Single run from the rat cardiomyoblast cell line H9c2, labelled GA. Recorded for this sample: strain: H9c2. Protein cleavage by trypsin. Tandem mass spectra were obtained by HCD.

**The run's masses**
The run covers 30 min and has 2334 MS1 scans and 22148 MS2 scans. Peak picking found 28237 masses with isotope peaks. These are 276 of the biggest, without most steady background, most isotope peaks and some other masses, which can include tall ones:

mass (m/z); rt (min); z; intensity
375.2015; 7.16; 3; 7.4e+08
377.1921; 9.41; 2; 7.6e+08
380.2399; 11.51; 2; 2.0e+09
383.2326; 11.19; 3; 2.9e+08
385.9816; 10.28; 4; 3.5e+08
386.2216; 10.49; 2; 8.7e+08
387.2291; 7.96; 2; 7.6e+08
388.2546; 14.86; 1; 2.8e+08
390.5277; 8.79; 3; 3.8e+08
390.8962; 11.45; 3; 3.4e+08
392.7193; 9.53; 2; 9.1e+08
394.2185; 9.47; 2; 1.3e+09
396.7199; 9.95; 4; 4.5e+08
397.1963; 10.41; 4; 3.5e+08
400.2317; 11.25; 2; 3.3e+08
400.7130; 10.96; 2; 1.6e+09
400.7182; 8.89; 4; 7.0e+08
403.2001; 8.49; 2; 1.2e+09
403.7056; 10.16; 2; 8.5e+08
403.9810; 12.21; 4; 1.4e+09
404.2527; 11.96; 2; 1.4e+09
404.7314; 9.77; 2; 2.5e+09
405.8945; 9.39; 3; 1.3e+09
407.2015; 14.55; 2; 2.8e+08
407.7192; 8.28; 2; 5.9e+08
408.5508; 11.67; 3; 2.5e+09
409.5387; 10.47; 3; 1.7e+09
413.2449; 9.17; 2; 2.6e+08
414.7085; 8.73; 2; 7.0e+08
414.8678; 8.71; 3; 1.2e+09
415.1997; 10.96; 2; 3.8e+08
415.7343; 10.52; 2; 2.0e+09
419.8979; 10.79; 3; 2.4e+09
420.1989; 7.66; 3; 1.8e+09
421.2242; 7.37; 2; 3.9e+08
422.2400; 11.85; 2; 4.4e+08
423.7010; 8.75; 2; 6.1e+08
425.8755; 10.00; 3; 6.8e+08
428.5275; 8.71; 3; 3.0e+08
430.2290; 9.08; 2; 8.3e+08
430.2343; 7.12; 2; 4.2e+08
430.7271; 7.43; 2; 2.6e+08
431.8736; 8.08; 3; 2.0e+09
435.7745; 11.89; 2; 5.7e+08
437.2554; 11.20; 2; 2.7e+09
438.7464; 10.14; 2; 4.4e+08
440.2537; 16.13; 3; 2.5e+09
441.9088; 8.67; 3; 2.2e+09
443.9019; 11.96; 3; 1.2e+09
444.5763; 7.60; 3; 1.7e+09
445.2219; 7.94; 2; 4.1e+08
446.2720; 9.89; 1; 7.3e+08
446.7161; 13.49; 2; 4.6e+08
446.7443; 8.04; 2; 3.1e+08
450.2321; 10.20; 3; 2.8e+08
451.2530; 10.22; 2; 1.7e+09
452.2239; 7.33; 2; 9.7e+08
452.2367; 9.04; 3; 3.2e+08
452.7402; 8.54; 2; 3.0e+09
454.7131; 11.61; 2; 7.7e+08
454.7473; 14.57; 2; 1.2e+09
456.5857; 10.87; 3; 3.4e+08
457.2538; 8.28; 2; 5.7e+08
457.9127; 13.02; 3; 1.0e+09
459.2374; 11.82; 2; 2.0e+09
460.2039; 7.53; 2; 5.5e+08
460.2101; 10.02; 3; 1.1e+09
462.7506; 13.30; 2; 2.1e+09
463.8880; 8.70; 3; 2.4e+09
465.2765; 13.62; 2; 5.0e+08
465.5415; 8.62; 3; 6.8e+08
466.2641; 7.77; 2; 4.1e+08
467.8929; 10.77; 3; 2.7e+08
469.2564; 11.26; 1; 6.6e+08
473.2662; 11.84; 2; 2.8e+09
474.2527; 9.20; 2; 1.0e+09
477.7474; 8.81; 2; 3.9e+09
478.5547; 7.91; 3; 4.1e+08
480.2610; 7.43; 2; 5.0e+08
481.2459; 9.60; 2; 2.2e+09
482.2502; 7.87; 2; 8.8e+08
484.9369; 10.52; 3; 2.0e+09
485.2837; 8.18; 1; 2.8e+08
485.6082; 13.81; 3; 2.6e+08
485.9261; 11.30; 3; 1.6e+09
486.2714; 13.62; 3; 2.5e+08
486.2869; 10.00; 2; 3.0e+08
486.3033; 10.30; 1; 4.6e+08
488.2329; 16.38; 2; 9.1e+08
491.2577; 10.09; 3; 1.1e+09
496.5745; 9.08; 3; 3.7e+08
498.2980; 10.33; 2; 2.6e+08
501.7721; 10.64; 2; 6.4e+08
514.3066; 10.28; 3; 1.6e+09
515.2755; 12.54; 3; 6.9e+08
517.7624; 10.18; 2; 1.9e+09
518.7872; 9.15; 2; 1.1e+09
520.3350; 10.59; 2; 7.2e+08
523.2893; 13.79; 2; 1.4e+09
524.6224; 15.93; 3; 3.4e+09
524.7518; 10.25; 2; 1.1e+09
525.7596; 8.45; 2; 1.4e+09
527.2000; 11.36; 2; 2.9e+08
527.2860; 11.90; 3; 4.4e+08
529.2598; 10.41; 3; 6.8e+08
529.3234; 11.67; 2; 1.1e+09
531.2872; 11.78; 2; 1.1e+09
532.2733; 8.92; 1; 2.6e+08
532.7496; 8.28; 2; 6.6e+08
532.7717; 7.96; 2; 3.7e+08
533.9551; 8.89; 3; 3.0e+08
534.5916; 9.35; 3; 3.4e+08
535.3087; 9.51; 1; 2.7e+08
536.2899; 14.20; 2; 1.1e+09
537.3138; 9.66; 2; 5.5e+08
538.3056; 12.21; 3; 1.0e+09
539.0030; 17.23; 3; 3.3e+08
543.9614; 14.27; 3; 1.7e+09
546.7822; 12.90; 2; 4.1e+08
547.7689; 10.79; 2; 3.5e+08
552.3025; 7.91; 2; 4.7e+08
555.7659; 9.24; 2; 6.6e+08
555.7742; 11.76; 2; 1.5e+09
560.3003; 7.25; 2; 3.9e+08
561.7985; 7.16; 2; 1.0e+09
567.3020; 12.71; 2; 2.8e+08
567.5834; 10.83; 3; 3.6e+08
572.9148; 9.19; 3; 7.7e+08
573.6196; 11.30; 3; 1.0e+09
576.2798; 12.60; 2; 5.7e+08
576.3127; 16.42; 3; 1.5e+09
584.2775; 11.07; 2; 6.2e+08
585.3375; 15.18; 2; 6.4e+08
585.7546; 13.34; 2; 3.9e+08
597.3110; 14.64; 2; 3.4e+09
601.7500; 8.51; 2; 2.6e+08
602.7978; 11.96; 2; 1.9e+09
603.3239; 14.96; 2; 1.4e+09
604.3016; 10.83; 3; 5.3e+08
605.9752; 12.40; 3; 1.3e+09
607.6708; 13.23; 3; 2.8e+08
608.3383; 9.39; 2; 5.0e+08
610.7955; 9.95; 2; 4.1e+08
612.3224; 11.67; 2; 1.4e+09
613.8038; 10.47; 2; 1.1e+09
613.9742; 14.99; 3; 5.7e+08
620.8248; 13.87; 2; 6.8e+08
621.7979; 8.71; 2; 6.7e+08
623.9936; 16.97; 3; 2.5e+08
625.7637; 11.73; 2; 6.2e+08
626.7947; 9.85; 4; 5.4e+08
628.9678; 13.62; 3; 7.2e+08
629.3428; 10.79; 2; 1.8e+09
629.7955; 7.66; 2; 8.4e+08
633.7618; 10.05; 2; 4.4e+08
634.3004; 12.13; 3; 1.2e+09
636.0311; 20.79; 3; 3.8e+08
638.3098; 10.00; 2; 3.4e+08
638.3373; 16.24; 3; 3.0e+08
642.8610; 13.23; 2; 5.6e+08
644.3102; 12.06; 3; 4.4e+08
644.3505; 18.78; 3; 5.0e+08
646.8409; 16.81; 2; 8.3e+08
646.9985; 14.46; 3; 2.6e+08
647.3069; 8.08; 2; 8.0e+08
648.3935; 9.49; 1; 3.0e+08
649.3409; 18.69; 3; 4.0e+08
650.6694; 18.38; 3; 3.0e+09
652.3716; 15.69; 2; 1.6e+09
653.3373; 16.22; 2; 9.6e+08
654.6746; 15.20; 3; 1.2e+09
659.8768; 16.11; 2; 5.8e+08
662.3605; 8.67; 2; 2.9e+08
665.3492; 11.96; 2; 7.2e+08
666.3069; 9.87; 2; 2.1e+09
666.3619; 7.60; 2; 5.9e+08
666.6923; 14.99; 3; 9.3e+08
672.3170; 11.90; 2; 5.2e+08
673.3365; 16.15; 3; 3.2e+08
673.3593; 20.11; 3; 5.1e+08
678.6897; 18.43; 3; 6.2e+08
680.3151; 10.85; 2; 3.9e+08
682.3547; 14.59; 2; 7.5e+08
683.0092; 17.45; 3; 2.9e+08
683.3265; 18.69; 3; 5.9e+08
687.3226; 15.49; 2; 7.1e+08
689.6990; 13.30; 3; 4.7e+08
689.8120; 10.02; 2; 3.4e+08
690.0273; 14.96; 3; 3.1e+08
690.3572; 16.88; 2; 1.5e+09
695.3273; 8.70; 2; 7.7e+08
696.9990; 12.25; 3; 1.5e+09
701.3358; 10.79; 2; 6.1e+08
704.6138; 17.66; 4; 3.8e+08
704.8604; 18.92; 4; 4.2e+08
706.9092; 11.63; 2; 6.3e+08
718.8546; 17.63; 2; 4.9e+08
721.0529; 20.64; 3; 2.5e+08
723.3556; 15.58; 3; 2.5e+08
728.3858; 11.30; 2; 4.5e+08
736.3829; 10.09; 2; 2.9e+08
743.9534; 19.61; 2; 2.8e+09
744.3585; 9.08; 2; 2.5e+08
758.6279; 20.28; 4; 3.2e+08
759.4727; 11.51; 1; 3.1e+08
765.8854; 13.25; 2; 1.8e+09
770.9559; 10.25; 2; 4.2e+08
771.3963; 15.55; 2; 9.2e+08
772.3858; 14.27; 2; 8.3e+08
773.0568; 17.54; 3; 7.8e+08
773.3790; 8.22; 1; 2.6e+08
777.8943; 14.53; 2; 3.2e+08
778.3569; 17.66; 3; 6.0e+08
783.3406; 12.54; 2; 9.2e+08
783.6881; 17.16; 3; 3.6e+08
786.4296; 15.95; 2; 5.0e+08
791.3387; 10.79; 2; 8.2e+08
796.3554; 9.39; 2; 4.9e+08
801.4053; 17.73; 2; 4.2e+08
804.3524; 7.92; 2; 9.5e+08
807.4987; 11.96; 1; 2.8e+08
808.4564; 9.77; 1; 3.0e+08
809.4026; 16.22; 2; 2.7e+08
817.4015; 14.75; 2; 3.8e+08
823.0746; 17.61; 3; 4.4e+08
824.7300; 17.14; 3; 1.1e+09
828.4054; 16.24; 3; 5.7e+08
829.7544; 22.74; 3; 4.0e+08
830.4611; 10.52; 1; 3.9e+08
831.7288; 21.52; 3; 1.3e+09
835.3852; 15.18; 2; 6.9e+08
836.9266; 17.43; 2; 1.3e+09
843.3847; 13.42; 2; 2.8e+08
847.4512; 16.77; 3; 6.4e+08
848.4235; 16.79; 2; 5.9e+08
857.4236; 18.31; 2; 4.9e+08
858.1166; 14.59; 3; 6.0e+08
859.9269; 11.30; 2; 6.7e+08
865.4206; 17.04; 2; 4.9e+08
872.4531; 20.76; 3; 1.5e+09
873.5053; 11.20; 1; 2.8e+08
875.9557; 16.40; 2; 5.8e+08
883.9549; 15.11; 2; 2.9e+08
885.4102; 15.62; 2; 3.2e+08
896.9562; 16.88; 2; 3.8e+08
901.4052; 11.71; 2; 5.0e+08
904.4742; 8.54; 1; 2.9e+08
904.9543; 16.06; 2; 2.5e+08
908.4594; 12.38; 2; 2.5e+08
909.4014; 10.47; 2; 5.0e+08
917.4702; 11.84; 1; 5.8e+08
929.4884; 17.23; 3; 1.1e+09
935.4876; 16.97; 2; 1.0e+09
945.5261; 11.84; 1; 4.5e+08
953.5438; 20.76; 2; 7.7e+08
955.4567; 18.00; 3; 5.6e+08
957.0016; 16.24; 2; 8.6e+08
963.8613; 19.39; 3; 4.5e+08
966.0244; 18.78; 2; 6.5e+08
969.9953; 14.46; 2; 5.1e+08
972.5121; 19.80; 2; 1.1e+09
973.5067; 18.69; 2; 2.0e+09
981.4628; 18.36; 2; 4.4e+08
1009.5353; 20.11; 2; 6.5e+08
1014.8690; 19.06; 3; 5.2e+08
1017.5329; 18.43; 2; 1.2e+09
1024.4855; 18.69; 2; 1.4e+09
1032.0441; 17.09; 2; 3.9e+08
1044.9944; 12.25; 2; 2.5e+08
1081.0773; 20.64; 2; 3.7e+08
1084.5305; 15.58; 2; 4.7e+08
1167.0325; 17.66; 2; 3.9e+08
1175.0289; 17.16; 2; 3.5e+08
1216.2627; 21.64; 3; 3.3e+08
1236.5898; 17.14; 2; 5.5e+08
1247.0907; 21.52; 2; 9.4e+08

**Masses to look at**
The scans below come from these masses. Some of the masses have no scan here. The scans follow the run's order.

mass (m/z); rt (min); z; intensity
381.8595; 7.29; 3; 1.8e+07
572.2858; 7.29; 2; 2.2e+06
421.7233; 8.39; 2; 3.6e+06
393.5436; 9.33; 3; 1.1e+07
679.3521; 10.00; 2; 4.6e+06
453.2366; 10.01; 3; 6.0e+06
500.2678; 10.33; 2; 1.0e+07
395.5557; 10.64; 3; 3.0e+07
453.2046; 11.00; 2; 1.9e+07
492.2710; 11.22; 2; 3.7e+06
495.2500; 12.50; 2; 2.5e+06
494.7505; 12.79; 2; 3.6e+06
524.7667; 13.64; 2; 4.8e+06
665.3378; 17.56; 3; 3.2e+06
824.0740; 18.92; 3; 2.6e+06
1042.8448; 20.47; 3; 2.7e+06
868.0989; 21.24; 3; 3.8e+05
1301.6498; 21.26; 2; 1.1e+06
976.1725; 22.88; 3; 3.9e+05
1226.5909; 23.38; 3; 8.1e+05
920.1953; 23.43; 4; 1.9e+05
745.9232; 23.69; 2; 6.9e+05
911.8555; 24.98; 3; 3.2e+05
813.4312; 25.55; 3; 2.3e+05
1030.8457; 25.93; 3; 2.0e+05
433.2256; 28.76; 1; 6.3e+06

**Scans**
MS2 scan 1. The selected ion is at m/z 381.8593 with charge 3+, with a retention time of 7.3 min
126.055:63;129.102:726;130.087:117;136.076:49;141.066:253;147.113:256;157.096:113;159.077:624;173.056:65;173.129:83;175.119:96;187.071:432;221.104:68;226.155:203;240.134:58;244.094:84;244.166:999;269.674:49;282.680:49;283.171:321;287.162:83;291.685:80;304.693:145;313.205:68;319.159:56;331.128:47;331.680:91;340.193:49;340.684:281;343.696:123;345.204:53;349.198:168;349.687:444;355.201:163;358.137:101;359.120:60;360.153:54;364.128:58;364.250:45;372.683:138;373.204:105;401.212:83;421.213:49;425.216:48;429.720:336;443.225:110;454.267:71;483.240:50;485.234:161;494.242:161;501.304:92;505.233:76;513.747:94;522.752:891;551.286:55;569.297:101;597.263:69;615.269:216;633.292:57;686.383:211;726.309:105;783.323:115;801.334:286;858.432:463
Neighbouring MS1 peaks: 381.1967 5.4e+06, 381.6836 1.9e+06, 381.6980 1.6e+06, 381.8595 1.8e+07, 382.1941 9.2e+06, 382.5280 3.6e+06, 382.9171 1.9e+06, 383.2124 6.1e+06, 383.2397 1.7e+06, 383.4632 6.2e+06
Fragment ions: 147.11 (y1), 244.17 (y2), 501.30 (y4), 686.38 (y6), 343.70 (y6^2), 401.21 (y7^2), 858.43 (y8), 429.72 (y8^2), 494.24 (y9^2), 522.75 (y10^2), 157.10 (b2), 130.09 (y1-NH3), 226.16 (y2-H2O), 355.20 (y3-H2O), 485.23 (y9-H2O^2), 513.75 (y10-H2O^2), 129.10 (a2), 159.08 (int GE-CO), 173.06 (int GD), 187.07 (int GE), 244.09 (int GEG), 358.14 (int GDGQ), 359.12 (int GEGD), 443.23 (int GQKE)
Likeliest peptide: VGEGDGQKEPK
Posterior probability: 99%
Competing matches: none

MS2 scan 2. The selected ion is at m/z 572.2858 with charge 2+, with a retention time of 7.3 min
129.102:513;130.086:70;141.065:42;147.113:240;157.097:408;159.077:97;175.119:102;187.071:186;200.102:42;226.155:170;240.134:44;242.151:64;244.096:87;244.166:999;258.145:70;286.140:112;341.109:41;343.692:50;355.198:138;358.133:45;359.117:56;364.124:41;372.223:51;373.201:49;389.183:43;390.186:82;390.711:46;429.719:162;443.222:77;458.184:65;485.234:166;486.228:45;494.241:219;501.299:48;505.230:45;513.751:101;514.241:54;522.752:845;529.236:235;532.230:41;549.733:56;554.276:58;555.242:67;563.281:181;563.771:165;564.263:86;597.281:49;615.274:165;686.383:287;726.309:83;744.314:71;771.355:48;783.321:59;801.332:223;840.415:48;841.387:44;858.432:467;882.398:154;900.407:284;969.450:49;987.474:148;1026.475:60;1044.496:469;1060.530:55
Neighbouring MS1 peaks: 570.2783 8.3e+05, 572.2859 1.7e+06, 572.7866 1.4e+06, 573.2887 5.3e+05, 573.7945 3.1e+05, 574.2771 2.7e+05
The same neutral mass as scan 1, at another charge and at about the same time. The peaks in common include that scan's y2, y4, y6, y6^2, y8, y8^2, y9^2 and y10^2.
Fragment ions: 147.11 (y1), 244.17 (y2), 501.30 (y4), 686.38 (y6), 343.69 (y6^2), 858.43 (y8), 429.72 (y8^2), 987.47 (y9), 494.24 (y9^2), 1044.50 (y10), 522.75 (y10^2), 157.10 (b2), 286.14 (b3), 458.18 (b5), 771.36 (b8), 900.41 (b9), 130.09 (y1-NH3), 226.16 (y2-H2O), 355.20 (y3-H2O), 840.42 (y8-H2O), 485.23 (y9-H2O^2), 1026.48 (y10-H2O), 513.75 (y10-H2O^2), 514.24 (y10-NH3^2), 882.40 (b9-H2O), 129.10 (a2), 258.15 (a3), 563.28 (precursor-H2O^2), 563.77 (precursor-NH3^2), 159.08 (int GE-CO), 187.07 (int GE), 358.13 (int GDGQ), 359.12 (int GEGD), 443.22 (int GQKE)
Likeliest peptide: VGEGDGQKEPK
Posterior probability: 99%
Competing matches: none

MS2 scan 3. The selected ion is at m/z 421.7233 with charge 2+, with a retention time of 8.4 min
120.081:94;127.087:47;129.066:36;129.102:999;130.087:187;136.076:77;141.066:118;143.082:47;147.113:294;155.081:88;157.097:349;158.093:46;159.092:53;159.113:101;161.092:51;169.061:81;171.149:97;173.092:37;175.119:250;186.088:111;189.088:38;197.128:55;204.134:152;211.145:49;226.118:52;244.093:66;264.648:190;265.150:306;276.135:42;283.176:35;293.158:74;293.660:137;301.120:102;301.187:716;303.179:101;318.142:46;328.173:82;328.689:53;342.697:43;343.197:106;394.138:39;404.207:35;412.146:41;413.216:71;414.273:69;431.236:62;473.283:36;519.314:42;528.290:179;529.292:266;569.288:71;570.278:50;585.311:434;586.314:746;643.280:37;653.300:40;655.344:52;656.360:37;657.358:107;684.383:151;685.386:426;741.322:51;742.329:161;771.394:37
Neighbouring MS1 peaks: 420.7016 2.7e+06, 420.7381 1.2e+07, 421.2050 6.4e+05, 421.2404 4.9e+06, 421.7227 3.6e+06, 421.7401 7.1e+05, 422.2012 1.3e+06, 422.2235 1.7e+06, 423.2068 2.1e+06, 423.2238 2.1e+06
Fragment ions: 147.11 (y1), 204.13 (y2), 301.19 (y3), 414.27 (y4), 657.36 (y6), 771.39 (y7), 186.09 (b2), 129.10 (y1-H2O), 130.09 (y1-NH3), 283.18 (y3-H2O), 169.06 (b2-NH3), 412.15 (b4-NH3), 158.09 (a2)
Likeliest peptide: ANDQIPGK
Posterior probability: 99%
Competing matches: none
Probable co-eluting peptide: GVVGPQGAR, 2+, precursor 420.74. Ions: 157.10 (b2), 175.12 (y1), 303.18 (y3), 431.24 (y4), 528.29 (y5), 585.31 (y6), 684.38 (y7)

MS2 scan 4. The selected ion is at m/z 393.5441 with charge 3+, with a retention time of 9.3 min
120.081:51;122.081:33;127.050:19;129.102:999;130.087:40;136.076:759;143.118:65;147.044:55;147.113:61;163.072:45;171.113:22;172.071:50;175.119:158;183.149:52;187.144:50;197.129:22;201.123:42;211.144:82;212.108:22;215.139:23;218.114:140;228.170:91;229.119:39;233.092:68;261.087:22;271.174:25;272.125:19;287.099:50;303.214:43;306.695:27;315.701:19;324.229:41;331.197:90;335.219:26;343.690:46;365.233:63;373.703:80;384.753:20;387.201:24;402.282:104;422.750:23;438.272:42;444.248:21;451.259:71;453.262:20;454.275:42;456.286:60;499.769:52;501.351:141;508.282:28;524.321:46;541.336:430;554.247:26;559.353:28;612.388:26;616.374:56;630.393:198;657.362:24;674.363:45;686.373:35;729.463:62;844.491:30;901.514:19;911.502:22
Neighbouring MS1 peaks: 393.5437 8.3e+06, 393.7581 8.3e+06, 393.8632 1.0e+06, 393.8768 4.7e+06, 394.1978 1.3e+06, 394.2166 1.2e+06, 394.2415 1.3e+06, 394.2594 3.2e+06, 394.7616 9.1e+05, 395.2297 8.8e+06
Fragment ions: 175.12 (y1), 303.21 (y2), 402.28 (y3), 501.35 (y4), 630.39 (y5), 315.70 (y5^2), 729.46 (y6), 365.23 (y6^2), 844.49 (y7), 422.75 (y7^2), 901.51 (y8), 451.26 (y8^2), 508.28 (y9^2), 612.39 (y5-H2O), 306.70 (y5-H2O^2), 499.77 (y9-NH3^2), 261.09 (b2-NH3), 272.13 (int GDV), 287.10 (int NGD), 456.29 (int EVVK), 136.08 (Y immonium)
Likeliest peptide: YNGDVEVVKR
Posterior probability: 99%
Competing matches: none

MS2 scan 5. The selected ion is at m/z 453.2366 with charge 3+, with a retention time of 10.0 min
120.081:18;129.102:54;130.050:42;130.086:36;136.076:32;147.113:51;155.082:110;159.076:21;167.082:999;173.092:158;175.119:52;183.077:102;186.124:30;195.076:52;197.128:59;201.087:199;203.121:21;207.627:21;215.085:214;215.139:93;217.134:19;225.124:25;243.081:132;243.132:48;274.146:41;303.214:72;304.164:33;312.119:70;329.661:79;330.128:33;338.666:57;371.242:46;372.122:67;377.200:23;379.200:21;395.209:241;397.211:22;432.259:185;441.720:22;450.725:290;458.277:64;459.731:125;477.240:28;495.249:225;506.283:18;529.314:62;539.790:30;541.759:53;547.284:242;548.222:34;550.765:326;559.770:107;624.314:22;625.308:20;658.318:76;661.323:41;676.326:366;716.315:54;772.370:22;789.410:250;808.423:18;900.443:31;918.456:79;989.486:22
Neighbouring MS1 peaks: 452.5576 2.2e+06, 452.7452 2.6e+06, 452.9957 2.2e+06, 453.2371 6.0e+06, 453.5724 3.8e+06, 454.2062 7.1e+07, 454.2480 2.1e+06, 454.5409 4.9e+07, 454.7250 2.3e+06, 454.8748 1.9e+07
Fragment ions: 175.12 (y1), 371.24 (y3), 186.12 (y3^2), 458.28 (y4), 529.31 (y5), 716.32 (b6), 900.44 (b8), 450.73 (b8^2), 441.72 (b8-H2O^2)
Likeliest peptide: KAEEEELASPVR
Posterior probability: 90%
Competing matches: none

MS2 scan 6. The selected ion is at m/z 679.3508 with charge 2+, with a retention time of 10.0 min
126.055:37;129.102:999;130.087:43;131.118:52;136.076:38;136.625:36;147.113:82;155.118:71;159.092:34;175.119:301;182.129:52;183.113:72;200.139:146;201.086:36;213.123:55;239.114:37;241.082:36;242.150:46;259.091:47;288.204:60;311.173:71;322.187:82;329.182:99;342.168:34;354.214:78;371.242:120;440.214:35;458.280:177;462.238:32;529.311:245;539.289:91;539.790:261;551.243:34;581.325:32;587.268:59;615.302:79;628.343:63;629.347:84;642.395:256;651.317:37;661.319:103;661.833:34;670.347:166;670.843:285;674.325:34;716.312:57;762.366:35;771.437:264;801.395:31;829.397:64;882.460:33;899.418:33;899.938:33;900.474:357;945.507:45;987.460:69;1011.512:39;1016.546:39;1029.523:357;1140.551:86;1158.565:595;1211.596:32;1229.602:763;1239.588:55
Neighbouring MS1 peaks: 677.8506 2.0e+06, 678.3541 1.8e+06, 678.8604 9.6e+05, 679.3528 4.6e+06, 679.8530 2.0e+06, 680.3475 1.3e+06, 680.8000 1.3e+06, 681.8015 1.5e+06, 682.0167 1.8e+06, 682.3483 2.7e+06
The same neutral mass as scan 5, at another charge and at about the same time. The peaks in common include scan 5's b6, y1, y3 and y5.
Fragment ions: 175.12 (y1), 371.24 (y3), 529.31 (y5), 642.40 (y6), 771.44 (y7), 900.47 (y8), 1029.52 (y9), 1158.57 (y10), 1229.60 (y11), 615.30 (y11^2), 200.14 (b2), 329.18 (b3), 587.27 (b5), 716.31 (b6), 829.40 (b7), 987.46 (b9), 354.21 (y3-NH3), 1011.51 (y9-H2O), 1140.55 (y10-H2O), 1211.60 (y11-H2O), 182.13 (b2-H2O), 183.11 (b2-NH3), 311.17 (b3-H2O), 440.21 (b4-H2O), 801.40 (a7), 670.35 (precursor-H2O^2), 670.84 (precursor-NH3^2), 201.09 (int AE), 241.08 (int EE-H2O), 259.09 (int EE)
Likeliest peptide: KAEEEELASPVR
Posterior probability: 99%
Competing matches: none

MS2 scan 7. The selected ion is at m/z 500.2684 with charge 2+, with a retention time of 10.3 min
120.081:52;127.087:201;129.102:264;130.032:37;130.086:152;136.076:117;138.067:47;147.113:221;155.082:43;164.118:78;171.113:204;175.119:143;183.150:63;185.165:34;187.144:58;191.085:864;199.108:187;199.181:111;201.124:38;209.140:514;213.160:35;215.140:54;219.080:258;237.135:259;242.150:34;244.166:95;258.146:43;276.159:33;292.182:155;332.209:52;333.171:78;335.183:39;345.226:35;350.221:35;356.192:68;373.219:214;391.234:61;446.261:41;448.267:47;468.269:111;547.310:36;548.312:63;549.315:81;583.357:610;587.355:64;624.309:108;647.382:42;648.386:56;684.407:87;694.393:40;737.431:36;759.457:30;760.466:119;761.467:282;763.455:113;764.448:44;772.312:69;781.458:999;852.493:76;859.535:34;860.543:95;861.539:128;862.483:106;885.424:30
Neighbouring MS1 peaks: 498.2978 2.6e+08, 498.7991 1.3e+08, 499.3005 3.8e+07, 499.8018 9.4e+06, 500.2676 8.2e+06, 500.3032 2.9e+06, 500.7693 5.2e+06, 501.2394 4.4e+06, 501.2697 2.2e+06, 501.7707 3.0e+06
Fragment ions: 175.12 (y1), 373.22 (y3), 583.36 (y5), 292.18 (y5^2), 684.41 (y6), 781.46 (y7), 391.23 (y7^2), 852.49 (y8), 219.08 (b2), 356.19 (y3-NH3), 763.46 (y7-H2O), 155.08 (b2-CH4SO), 191.09 (a2), 468.27 (precursor-CH4SO^2), 171.11 (int PT-CO), 199.11 (int PT)
Likeliest peptide: M[Oxidation]APTPIPTR
Posterior probability: 99%
Competing matches: none

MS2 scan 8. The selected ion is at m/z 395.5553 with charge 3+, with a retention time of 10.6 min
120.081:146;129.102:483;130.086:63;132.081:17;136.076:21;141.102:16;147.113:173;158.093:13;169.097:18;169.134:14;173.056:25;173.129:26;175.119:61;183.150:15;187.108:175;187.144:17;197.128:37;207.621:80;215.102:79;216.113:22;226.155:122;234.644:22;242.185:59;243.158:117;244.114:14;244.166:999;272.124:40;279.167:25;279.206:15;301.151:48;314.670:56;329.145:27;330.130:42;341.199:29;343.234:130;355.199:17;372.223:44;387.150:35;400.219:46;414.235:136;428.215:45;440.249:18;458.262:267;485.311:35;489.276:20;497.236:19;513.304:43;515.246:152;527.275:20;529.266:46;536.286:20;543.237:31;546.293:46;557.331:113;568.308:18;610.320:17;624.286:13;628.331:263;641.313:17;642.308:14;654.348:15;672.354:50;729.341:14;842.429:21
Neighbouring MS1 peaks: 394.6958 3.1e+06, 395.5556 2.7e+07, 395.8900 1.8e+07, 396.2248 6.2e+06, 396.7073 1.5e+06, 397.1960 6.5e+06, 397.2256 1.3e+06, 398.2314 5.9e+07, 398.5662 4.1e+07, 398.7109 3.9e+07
Fragment ions: 147.11 (y1), 244.17 (y2), 343.23 (y3), 458.26 (y4), 557.33 (y5), 279.17 (y5^2), 672.35 (y6), 536.29 (y10^2), 242.19 (b2), 414.24 (b4), 207.62 (b4^2), 513.30 (b5), 628.33 (b6), 314.67 (b6^2), 842.43 (b8), 129.10 (y1-H2O), 130.09 (y1-NH3), 226.16 (y2-H2O), 440.25 (y4-H2O), 654.35 (y6-H2O), 141.10 (b3-H2O^2), 610.32 (b6-H2O), 355.20 (b7-H2O^2), 485.31 (a5), 169.13 (int VP-CO), 173.06 (int GD), 187.11 (int DV-CO), 197.13 (int VP), 215.10 (int DV), 272.12 (int GDV), 301.15 (int KGD), 330.13 (int DVD), 387.15 (int GDVD), 400.22 (int KGDV)
Likeliest peptide: IKGDVDVDVPK
Posterior probability: 99%
Competing matches: none

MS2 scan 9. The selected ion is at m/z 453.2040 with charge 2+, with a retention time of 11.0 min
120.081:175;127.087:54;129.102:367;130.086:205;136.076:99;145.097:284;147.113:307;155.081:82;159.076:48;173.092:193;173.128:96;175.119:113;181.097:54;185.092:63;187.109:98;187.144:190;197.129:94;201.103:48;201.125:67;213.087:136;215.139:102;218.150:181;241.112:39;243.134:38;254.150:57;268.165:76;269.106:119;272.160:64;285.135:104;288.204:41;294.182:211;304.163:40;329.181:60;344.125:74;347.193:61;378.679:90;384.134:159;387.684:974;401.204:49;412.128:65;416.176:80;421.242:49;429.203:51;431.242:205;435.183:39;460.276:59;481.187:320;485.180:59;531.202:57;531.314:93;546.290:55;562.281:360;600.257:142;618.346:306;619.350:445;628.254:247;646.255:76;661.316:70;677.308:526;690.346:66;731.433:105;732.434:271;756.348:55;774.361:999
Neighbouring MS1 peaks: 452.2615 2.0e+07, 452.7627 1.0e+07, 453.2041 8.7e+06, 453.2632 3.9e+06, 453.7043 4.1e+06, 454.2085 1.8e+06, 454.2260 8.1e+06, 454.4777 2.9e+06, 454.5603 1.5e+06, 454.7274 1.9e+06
Fragment ions: 147.11 (y1), 294.18 (y2), 431.24 (y3), 562.28 (y4), 677.31 (y5), 774.36 (y6), 387.68 (y6^2), 344.13 (b3), 129.10 (y1-H2O), 130.09 (y1-NH3), 756.35 (y6-H2O), 378.68 (y6-H2O^2), 201.10 (a2), 185.09 (int PD-CO), 213.09 (int PD), 241.11 (int MH-CO), 269.11 (int MH), 285.14 (int HF), 384.13 (int DMH), 416.18 (int MHF), 481.19 (int PDMH), 531.20 (int DMHF), 628.25 (int PDMHF), 120.08 (F immonium)
Likeliest peptide: MPDMHFK
Posterior probability: 99%
Competing matches: none
Probable co-eluting peptide: ATISALEAK, 2+, precursor 452.26. Ions: 173.09 (b2), 218.15 (y2), 347.19 (y3), 460.28 (y4), 531.31 (y5), 618.35 (y6), 731.43 (y7)

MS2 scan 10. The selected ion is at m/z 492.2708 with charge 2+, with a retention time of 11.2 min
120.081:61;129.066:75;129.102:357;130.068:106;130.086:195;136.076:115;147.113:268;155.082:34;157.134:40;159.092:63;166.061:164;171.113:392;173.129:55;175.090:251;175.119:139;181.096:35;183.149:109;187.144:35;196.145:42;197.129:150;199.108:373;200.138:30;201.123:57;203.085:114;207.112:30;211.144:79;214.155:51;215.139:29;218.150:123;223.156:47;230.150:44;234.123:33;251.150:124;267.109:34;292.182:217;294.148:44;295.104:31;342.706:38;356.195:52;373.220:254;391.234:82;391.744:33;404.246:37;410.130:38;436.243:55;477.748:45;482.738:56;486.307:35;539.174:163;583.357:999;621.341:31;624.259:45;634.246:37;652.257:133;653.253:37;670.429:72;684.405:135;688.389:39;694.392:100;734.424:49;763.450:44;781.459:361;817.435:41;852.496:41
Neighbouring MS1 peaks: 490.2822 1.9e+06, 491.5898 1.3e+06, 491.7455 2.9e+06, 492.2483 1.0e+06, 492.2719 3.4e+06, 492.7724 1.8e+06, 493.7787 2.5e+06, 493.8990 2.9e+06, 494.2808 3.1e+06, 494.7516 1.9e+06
Compared with scan 7, this peptide measures about 16.00 Da lighter. Shared peaks include scan 7's y1, y3, y5, y5^2, y6, y7, y7^2 and y8. Moved by the same mass: scan 7's b2 to 203.09.
Fragment ions: 175.12 (y1), 373.22 (y3), 486.31 (y4), 583.36 (y5), 292.18 (y5^2), 684.41 (y6), 342.71 (y6^2), 781.46 (y7), 391.23 (y7^2), 852.50 (y8), 203.09 (b2), 356.20 (y3-NH3), 763.45 (y7-H2O), 175.09 (a2)
Likeliest peptide: MAPTPIPTR
Posterior probability: 99%
Competing matches: none

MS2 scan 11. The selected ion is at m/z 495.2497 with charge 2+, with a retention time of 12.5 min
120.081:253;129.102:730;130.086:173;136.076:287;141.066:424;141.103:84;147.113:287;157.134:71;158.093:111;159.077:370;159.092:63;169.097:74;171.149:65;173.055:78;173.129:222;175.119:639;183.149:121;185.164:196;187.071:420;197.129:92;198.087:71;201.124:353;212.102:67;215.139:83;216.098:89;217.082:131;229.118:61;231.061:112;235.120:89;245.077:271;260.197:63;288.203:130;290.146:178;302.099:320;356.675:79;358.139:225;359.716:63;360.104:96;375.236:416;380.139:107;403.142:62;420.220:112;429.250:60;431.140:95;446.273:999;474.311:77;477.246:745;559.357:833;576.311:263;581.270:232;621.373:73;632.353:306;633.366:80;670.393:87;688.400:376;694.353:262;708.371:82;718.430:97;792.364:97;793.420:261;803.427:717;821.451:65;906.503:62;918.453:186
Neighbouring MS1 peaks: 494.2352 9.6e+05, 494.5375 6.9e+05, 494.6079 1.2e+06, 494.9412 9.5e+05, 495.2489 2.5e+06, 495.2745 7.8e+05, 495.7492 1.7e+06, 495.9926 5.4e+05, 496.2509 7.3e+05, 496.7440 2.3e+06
Fragment ions: 175.12 (y1), 288.20 (y2), 375.24 (y3), 446.27 (y4), 559.36 (y5), 688.40 (y6), 803.43 (y7), 918.45 (y8), 187.07 (b2), 302.10 (b3), 431.14 (b4), 158.09 (y1-NH3), 429.25 (y4-NH3), 670.39 (y6-H2O), 159.08 (a2), 173.13 (int SL-CO), 201.12 (int SL), 217.08 (int DE-CO), 231.06 (int DD), 245.08 (int DE), 360.10 (int DDE)
Likeliest peptide: ADDELASLR
Posterior probability: 99%
Competing matches: none
Probable co-eluting peptide: SQIHDIVLVGGSTR, 3+, precursor 494.61. Ions: 216.10 (b2), 420.22 (y4), 477.25 (y5), 576.31 (y6), 581.27 (b5), 694.35 (b6), 793.42 (b7), 906.50 (b8)

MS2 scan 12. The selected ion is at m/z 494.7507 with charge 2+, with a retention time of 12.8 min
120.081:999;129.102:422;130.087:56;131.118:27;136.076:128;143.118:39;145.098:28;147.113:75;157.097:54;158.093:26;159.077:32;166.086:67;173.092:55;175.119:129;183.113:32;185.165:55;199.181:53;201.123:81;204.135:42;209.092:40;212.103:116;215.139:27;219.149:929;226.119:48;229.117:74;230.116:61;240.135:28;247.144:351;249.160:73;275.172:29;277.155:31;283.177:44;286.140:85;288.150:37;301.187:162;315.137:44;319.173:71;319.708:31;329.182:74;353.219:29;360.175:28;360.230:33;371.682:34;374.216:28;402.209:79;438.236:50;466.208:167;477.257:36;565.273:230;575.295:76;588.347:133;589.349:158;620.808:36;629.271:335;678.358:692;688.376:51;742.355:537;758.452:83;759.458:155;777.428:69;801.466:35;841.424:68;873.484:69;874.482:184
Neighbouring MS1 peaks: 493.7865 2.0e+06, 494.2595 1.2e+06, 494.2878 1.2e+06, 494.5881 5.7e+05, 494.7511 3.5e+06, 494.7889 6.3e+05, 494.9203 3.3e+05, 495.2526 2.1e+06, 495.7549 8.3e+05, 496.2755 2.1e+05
Fragment ions: 175.12 (y1), 319.17 (y3), 466.21 (y4), 629.27 (y5), 315.14 (y5^2), 742.36 (y6), 371.68 (y6^2), 841.42 (y7), 247.14 (b2), 360.23 (b3), 158.09 (y1-NH3), 402.21 (y4-CH4SO), 565.27 (y5-CH4SO), 678.36 (y6-CH4SO), 777.43 (y7-CH4SO), 219.15 (a2), 249.16 (int LY-CO), 277.16 (int LY), 120.08 (F immonium), 136.08 (Y immonium)
Likeliest peptide: FVLYM[Oxidation]GSR
Posterior probability: 99%
Competing matches: none

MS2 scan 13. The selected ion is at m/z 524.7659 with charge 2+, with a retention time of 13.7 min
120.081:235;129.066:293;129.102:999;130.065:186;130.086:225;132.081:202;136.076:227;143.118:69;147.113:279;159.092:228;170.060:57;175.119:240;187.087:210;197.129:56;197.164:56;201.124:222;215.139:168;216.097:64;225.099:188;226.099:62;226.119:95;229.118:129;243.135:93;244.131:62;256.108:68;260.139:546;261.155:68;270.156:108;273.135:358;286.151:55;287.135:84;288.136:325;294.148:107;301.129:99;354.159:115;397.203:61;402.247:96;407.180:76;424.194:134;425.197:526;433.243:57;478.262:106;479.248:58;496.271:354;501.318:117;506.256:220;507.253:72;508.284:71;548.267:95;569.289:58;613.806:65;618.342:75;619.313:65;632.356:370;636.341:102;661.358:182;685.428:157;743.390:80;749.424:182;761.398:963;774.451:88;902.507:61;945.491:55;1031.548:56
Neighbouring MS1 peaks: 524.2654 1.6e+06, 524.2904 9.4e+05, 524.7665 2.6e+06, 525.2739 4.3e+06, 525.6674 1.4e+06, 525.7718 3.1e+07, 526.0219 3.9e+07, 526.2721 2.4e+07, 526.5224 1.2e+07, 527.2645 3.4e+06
Fragment ions: 175.12 (y1), 402.25 (y3), 501.32 (y4), 632.36 (y5), 761.40 (y6), 288.14 (b2), 286.15 (y2-NH3), 743.39 (y6-H2O), 260.14 (a2), 159.09 (W immonium)
Likeliest peptide: TWEMVVQR
Posterior probability: 99%
Competing matches: none

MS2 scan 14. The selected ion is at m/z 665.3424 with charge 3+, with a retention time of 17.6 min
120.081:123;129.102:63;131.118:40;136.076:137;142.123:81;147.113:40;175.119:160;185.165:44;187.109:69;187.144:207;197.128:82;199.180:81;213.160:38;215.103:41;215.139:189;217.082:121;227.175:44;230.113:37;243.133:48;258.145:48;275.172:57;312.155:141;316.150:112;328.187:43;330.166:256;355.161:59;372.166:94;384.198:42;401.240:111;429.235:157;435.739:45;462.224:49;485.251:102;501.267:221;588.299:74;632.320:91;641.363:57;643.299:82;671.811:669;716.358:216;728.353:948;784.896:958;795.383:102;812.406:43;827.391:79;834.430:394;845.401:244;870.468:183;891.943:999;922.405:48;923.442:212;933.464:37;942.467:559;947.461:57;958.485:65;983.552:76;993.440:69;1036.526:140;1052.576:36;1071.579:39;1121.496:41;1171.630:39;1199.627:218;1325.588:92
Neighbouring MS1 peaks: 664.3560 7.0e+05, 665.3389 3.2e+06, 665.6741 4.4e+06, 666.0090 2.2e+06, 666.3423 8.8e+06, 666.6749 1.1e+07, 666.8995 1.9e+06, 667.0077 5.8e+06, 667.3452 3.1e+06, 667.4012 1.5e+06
Fragment ions: 147.11 (y1), 275.17 (y2), 501.27 (y4), 588.30 (y5), 716.36 (y7), 845.40 (y8), 958.49 (y9), 1071.58 (y10), 1199.63 (y11), 372.17 (b3), 485.25 (b4), 632.32 (b5), 795.38 (b6), 923.44 (b7), 462.22 (b7^2), 1036.53 (b8), 129.10 (y1-H2O), 258.15 (y2-NH3), 827.39 (y8-H2O), 355.16 (int PEQ), 120.08 (F immonium), 136.08 (Y immonium)
Likeliest peptide: SFHIFYQLIEGASPEQK
Posterior probability: 99%
Competing matches: none

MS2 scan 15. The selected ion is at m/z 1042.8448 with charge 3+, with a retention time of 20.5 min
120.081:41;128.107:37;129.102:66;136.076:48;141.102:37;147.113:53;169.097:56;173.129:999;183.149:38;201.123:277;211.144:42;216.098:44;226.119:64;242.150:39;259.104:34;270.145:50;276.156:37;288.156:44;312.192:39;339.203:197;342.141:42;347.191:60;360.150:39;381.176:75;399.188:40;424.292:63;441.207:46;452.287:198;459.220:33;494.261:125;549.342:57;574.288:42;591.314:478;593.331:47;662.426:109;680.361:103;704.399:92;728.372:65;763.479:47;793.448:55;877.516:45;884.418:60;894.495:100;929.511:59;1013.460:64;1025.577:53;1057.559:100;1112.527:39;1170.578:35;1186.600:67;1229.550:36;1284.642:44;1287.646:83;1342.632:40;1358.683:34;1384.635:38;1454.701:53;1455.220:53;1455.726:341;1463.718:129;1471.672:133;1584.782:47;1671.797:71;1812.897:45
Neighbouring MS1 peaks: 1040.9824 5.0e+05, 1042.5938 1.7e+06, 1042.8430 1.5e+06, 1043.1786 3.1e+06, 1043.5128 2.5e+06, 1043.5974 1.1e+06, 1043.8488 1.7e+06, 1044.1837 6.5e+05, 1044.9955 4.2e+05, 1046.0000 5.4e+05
Fragment ions: 147.11 (y1), 276.16 (y2), 347.19 (y3), 494.26 (y4), 593.33 (y5), 680.36 (y6), 793.45 (y7), 894.50 (y8), 1057.56 (y9), 1186.60 (y10), 1287.65 (y11), 1358.68 (y12), 1455.73 (y13), 728.37 (y13^2), 1584.78 (y14), 1812.90 (y16), 1463.72 (y26^2), 201.12 (b2), 288.16 (b3), 459.22 (b5), 1671.80 (b15), 129.10 (y1-H2O), 1454.70 (y26-H2O^2), 270.15 (b3-H2O), 441.21 (b5-H2O), 173.13 (a2), 141.10 (int PA-CO), 169.10 (int PA), 216.10 (int NT), 259.10 (int SGN), 360.15 (int SGNT), 399.19 (int EPAT), 120.08 (F immonium), 136.08 (Y immonium)
Likeliest peptide: TVSGNTVEFELHDLEPATEYTLSVFAEK
Posterior probability: 99%
Competing matches: none

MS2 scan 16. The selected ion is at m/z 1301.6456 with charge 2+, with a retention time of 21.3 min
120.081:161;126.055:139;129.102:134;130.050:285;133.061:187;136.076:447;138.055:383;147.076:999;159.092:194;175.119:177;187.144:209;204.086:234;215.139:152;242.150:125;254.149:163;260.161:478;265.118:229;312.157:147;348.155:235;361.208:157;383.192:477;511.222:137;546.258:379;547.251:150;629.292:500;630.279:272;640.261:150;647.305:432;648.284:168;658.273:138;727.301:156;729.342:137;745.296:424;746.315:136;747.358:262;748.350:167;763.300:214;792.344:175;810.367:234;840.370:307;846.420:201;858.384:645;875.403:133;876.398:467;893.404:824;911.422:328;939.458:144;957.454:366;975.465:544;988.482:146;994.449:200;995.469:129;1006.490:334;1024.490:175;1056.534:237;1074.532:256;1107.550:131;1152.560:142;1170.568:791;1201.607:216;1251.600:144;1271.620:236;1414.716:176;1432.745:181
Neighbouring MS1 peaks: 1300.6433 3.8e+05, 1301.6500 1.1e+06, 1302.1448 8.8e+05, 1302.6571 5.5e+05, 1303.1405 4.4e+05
Fragment ions: 147.08 (y1), 260.16 (y2), 361.21 (y3), 1170.57 (y10), 1271.62 (y11), 876.40 (b9), 975.47 (b10), 1074.53 (b11), 130.05 (y1-NH3), 242.15 (y2-H2O), 1152.56 (y10-H2O), 312.16 (b3-H2O), 658.27 (b7-H2O), 745.30 (b8-H2O), 858.38 (b9-H2O), 957.45 (b10-H2O), 1056.53 (b11-H2O), 1414.72 (b15-H2O), 187.14 (int LT-CO), 215.14 (int LT), 254.15 (int PGV), 265.12 (int YT), 383.19 (int PGVE), 546.26 (int PGVEY), 647.31 (int PGVEYT), 136.08 (Y immonium)
Likeliest peptide: EVTSDSGSIVVSGLTPGVEYTYTIQ
Posterior probability: 90%
Competing matches: none

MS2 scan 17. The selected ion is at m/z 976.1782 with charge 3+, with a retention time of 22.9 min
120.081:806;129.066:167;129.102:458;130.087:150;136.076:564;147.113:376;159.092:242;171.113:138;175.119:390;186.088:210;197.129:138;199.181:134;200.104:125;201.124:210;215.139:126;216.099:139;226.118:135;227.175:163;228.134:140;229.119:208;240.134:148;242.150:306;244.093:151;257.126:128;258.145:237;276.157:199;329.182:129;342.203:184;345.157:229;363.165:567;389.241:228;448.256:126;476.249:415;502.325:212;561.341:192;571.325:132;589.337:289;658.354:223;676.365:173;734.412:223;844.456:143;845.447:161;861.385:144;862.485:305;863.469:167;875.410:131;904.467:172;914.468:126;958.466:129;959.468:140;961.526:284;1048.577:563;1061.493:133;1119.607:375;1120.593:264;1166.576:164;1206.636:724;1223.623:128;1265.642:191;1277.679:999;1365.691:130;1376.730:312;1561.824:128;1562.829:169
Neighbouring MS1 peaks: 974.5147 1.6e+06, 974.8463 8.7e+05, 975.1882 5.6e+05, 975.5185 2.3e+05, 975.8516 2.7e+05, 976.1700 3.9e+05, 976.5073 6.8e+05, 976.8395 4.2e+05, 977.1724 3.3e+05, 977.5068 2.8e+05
Fragment ions: 147.11 (y1), 276.16 (y2), 389.24 (y3), 502.33 (y4), 734.41 (y6), 862.49 (y7), 961.53 (y8), 1048.58 (y9), 1119.61 (y10), 1206.64 (y11), 1277.68 (y12), 1376.73 (y13), 1561.82 (y15), 363.17 (b3), 476.25 (b4), 589.34 (b5), 676.37 (b6), 904.47 (b8), 1166.58 (b10), 1365.69 (b12), 129.10 (y1-H2O), 130.09 (y1-NH3), 258.15 (y2-H2O), 844.46 (y7-H2O), 845.45 (y7-NH3), 345.16 (b3-H2O), 571.33 (b5-H2O), 658.35 (b6-H2O), 448.26 (a4), 561.34 (a5), 129.07 (int AG), 171.11 (int VA), 186.09 (int GQ), 199.18 (int IL-CO), 200.10 (int QA), 201.12 (int LS), 216.10 (int SQ), 227.18 (int IL), 228.13 (int QV), 229.12 (int LD), 242.15 (int QI), 244.09 (int DQ), 257.13 (int QAG), 329.18 (int SQI), 120.08 (F immonium), 1562.83 (y15 13C)
Likeliest peptide: FSQILSLDFDQAGQVASASVQTMLLEK
Posterior probability: 90%
Competing matches: none

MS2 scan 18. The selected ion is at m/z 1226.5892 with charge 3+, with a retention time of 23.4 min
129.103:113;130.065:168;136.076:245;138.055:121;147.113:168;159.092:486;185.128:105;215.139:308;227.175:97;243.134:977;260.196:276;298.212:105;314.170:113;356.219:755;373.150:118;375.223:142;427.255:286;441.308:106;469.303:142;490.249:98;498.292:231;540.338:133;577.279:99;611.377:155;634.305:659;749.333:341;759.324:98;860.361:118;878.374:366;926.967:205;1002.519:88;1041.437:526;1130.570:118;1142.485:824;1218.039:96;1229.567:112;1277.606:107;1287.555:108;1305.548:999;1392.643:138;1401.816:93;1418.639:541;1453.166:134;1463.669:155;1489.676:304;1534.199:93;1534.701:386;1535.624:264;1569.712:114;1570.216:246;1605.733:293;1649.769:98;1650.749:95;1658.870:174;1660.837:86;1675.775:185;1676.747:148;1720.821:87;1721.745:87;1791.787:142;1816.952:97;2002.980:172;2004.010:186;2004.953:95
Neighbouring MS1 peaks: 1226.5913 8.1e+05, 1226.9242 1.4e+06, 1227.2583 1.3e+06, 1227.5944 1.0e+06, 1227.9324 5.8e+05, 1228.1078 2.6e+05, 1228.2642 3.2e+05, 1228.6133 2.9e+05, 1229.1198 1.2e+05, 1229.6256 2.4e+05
Fragment ions: 147.11 (y1), 260.20 (y2), 375.22 (y3), 490.25 (y4), 577.28 (y5), 634.31 (y6), 749.33 (y7), 878.37 (y8), 1041.44 (y9), 1142.49 (y10), 1305.55 (y11), 1418.64 (y12), 1489.68 (y13), 1534.20 (y26^2), 1569.71 (y27^2), 243.13 (b2), 356.22 (b3), 469.30 (b4), 540.34 (b5), 611.38 (b6), 1658.87 (b14), 1816.95 (b16), 2002.98 (b18), 1130.57 (b20^2), 129.10 (y1-H2O), 860.36 (y8-H2O), 1287.56 (y11-H2O), 215.14 (a2), 441.31 (a4), 185.13 (int LA), 227.18 (int LL), 298.21 (int LLA), 373.15 (int ADW), 427.26 (int ELLA), 136.08 (Y immonium), 159.09 (W immonium), 1570.22 (y27^2 13C)
Likeliest peptide: LELLAAYEEVIREESAADWALYTYEDGSDDLK
Posterior probability: 99%
Competing matches: none

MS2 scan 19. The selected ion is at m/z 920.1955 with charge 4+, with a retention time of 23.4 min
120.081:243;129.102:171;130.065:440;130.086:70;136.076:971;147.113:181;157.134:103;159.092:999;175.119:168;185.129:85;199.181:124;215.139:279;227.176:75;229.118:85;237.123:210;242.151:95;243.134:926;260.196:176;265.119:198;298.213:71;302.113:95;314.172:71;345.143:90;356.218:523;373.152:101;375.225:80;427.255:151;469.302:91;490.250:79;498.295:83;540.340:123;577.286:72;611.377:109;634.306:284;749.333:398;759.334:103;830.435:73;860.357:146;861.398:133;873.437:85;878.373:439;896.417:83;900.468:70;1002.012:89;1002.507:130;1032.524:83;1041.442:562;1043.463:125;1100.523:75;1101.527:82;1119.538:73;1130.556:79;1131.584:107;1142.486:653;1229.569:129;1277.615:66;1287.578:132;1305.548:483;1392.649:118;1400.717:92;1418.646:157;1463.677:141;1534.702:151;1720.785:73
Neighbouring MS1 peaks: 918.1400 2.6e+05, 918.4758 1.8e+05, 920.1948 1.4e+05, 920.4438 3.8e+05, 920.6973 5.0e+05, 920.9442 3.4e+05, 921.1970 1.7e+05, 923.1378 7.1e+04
The same neutral mass as scan 18, at another charge and at about the same time. Shared peaks include that scan's y5, y6, y7, y8, y9, y10, y11 and y12.
Fragment ions: 147.11 (y1), 260.20 (y2), 375.23 (y3), 490.25 (y4), 577.29 (y5), 634.31 (y6), 749.33 (y7), 878.37 (y8), 1041.44 (y9), 1142.49 (y10), 1305.55 (y11), 1418.65 (y12), 243.13 (b2), 356.22 (b3), 469.30 (b4), 540.34 (b5), 611.38 (b6), 1032.52 (b9), 1131.58 (b10), 1002.01 (b18^2), 1130.56 (b20^2), 129.10 (y1-H2O), 130.09 (y1-NH3), 860.36 (y8-H2O), 900.47 (b16-NH3^2), 215.14 (a2), 157.13 (int LA-CO), 185.13 (int LA), 199.18 (int LL-CO), 227.18 (int LL), 229.12 (int EV), 237.12 (int YT-CO), 265.12 (int YT), 298.21 (int LLA), 302.11 (int DW), 345.14 (int SAAD), 373.15 (int ADW), 427.26 (int ELLA), 136.08 (Y immonium), 159.09 (W immonium), 1002.51 (b18^2 13C)
Likeliest peptide: LELLAAYEEVIREESAADWALYTYEDGSDDLK
Posterior probability: 99%
Competing matches: none

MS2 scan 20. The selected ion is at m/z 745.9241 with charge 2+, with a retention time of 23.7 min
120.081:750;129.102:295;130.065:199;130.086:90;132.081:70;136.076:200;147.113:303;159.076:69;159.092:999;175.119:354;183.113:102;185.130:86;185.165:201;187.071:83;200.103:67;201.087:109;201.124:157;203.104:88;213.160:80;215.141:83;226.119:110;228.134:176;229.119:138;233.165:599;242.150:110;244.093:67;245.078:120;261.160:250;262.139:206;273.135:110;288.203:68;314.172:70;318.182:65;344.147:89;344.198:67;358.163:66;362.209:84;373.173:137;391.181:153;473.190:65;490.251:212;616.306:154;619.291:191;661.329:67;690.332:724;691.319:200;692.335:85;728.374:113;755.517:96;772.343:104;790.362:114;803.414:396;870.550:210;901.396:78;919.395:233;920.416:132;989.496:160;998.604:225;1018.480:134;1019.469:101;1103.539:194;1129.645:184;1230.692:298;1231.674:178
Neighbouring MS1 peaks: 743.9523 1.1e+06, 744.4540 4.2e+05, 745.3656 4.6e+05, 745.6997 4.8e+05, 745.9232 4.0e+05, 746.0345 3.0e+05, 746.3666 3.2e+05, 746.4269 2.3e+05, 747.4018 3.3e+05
Fragment ions: 175.12 (y1), 288.20 (y2), 755.52 (y6), 870.55 (y7), 998.60 (y8), 1129.65 (y9), 1230.69 (y10), 261.16 (b2), 362.21 (b3), 344.20 (b3-H2O), 233.17 (a2), 120.08 (F immonium)
Likeliest peptide: IFTMQDLLQLIR
Posterior probability: 99%
Competing matches: none
Probable co-eluting peptide: LFGEDEVEVLNWLAEVEDK, 3+, precursor 745.36. Ions: 147.11 (y1), 262.14 (y2), 318.18 (b3), 391.18 (y3), 490.25 (y4), 619.29 (y5), 690.33 (y6), 790.36 (b7), 803.41 (y7), 989.50 (y8), 1018.48 (b9), 1103.54 (y9)

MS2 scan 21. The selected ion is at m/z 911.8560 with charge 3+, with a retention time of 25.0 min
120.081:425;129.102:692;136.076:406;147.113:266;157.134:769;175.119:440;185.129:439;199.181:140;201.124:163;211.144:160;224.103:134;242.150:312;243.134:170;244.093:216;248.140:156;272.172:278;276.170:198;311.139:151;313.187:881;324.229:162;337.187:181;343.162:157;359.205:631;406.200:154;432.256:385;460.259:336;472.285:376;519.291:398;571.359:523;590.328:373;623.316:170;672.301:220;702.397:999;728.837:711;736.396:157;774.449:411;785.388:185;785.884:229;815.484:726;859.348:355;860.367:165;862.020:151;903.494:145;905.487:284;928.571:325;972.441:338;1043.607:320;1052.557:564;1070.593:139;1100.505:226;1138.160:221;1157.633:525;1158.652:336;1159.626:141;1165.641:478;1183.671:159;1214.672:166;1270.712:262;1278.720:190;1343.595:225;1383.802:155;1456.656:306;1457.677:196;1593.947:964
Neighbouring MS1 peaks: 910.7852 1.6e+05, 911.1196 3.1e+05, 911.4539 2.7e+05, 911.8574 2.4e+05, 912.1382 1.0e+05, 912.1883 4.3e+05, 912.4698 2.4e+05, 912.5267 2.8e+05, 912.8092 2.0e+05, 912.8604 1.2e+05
Fragment ions: 175.12 (y1), 272.17 (y2), 359.21 (y3), 472.29 (y4), 571.36 (y5), 702.40 (y6), 815.48 (y7), 928.57 (y8), 1043.61 (y9), 1157.63 (y10), 1270.71 (y11), 1383.80 (y12), 1593.95 (y14), 185.13 (b2), 313.19 (b3), 460.26 (b4), 623.32 (b5), 736.40 (b6), 903.49 (b15^2), 157.13 (a2), 201.12 (int LS), 211.14 (int PL), 242.15 (int IQ), 243.13 (int LE), 276.17 (int FK), 311.14 (int FY), 324.23 (int PLL), 343.16 (int LND), 406.20 (int YLE), 120.08 (F immonium), 136.08 (Y immonium)
Likeliest peptide: AIQFYLEFKPLLLNDLLMVLSPR
Posterior probability: 99%
Competing matches: none
Probable co-eluting peptide: HGGTVDEYLQDQLIIFMALASGISR, 3+, precursor 912.14. Ions: 432.26 (y4), 519.29 (y5), 590.33 (y6), 774.45 (y8), 905.49 (y9), 972.44 (b9), 1052.56 (y10), 1100.51 (b10), 1165.64 (y11), 1278.72 (y12), 1343.60 (b12)

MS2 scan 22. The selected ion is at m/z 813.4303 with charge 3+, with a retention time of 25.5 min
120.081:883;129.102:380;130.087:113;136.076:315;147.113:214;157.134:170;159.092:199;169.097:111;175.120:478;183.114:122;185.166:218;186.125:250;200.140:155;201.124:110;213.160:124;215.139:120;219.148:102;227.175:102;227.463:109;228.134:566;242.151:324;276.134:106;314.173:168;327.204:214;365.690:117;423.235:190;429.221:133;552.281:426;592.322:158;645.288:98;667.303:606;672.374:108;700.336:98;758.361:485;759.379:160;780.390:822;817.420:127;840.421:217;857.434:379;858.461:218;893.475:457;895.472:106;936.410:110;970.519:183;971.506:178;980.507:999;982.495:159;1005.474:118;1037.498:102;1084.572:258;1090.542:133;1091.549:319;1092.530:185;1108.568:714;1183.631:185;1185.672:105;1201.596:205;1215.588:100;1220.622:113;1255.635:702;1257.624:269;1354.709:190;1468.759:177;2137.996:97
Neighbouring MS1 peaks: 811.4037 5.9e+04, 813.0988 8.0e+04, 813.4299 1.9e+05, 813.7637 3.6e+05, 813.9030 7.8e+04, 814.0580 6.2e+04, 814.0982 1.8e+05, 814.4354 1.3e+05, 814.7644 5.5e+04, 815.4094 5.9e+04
Fragment ions: 175.12 (y1), 423.24 (y3), 552.28 (y4), 667.30 (y5), 780.39 (y6), 893.48 (y7), 980.51 (y8), 1108.57 (y9), 1255.64 (y10), 1354.71 (y11), 1468.76 (y12), 645.29 (b6), 758.36 (b7), 857.43 (b8), 429.22 (b8^2), 970.52 (b9), 1084.57 (b10), 1183.63 (b11), 592.32 (b11^2), 1090.54 (y9-H2O), 1091.55 (y9-NH3), 840.42 (b8-NH3), 183.11 (int SL-H2O), 185.17 (int LV-CO), 200.14 (int NL-CO), 201.12 (int SL), 213.16 (int LV), 227.18 (int LL), 228.13 (int NL), 276.13 (int FQ), 327.20 (int NLV), 120.08 (F immonium)
Likeliest peptide: GEKDTNLVLNVFQSLLDEFTR
Posterior probability: 90%
Competing matches: none

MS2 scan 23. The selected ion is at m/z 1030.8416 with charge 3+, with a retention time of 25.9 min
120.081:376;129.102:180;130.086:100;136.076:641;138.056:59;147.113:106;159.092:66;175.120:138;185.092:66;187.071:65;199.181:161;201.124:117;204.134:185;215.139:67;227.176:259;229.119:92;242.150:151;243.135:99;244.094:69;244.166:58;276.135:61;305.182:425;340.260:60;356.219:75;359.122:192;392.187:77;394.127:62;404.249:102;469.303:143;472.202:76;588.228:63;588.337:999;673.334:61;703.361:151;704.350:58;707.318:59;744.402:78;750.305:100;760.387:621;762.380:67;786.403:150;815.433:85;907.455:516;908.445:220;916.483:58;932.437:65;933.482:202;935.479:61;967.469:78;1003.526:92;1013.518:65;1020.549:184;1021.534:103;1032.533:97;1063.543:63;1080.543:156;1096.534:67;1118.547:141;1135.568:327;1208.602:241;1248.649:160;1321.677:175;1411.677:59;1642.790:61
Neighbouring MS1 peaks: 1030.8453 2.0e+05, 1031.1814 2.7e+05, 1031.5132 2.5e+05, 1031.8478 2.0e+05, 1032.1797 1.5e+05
Fragment ions: 147.11 (y1), 204.13 (y2), 305.18 (y3), 404.25 (y4), 588.34 (y6), 703.36 (y7), 760.39 (y8), 907.46 (y9), 1020.55 (y10), 1135.57 (y11), 1248.65 (y12), 227.18 (b2), 340.26 (b3), 469.30 (b4), 786.40 (b7), 933.48 (b8), 1080.54 (b9), 1208.60 (b10), 1321.68 (b11), 129.10 (y1-H2O), 130.09 (y1-NH3), 1003.53 (y10-NH3), 1118.55 (y11-NH3), 199.18 (a2), 185.09 (int PS), 187.07 (int GE), 201.12 (int VT), 215.14 (int LE-CO), 229.12 (int LD), 242.15 (int QI), 243.14 (int LE), 244.09 (int QD), 276.14 (int FQ), 356.22 (int LLE), 359.12 (int QDD), 394.13 (int DDY), 472.20 (int IQDD), 120.08 (F immonium), 136.08 (Y immonium)
Likeliest peptide: ILLEMGEFFQIQDDYLDLFGDPSVTGK
Posterior probability: 99%
Competing matches: none

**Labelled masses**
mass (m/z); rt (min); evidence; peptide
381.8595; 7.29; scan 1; VGEGDGQKEPK
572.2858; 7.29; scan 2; VGEGDGQKEPK
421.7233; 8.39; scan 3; ANDQIPGK
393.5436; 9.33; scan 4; YNGDVEVVKR
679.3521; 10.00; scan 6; KAEEEELASPVR
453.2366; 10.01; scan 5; KAEEEELASPVR
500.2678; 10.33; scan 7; M[Oxidation]APTPIPTR
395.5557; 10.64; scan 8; IKGDVDVDVPK
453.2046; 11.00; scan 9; MPDMHFK
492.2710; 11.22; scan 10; MAPTPIPTR
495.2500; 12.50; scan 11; ADDELASLR
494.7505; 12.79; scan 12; FVLYM[Oxidation]GSR
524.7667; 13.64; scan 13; TWEMVVQR
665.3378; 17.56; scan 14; SFHIFYQLIEGASPEQK
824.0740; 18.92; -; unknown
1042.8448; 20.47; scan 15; TVSGNTVEFELHDLEPATEYTLSVFAEK
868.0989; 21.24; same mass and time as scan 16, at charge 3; EVTSDSGSIVVSGLTPGVEYTYTIQ
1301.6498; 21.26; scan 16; EVTSDSGSIVVSGLTPGVEYTYTIQ
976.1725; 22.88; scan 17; FSQILSLDFDQAGQVASASVQTMLLEK
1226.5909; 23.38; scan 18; LELLAAYEEVIREESAADWALYTYEDGSDDLK
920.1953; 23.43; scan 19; LELLAAYEEVIREESAADWALYTYEDGSDDLK
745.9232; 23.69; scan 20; IFTMQDLLQLIR
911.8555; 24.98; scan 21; AIQFYLEFKPLLLNDLLMVLSPR
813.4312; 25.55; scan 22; GEKDTNLVLNVFQSLLDEFTR
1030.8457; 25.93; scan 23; ILLEMGEFFQIQDDYLDLFGDPSVTGK
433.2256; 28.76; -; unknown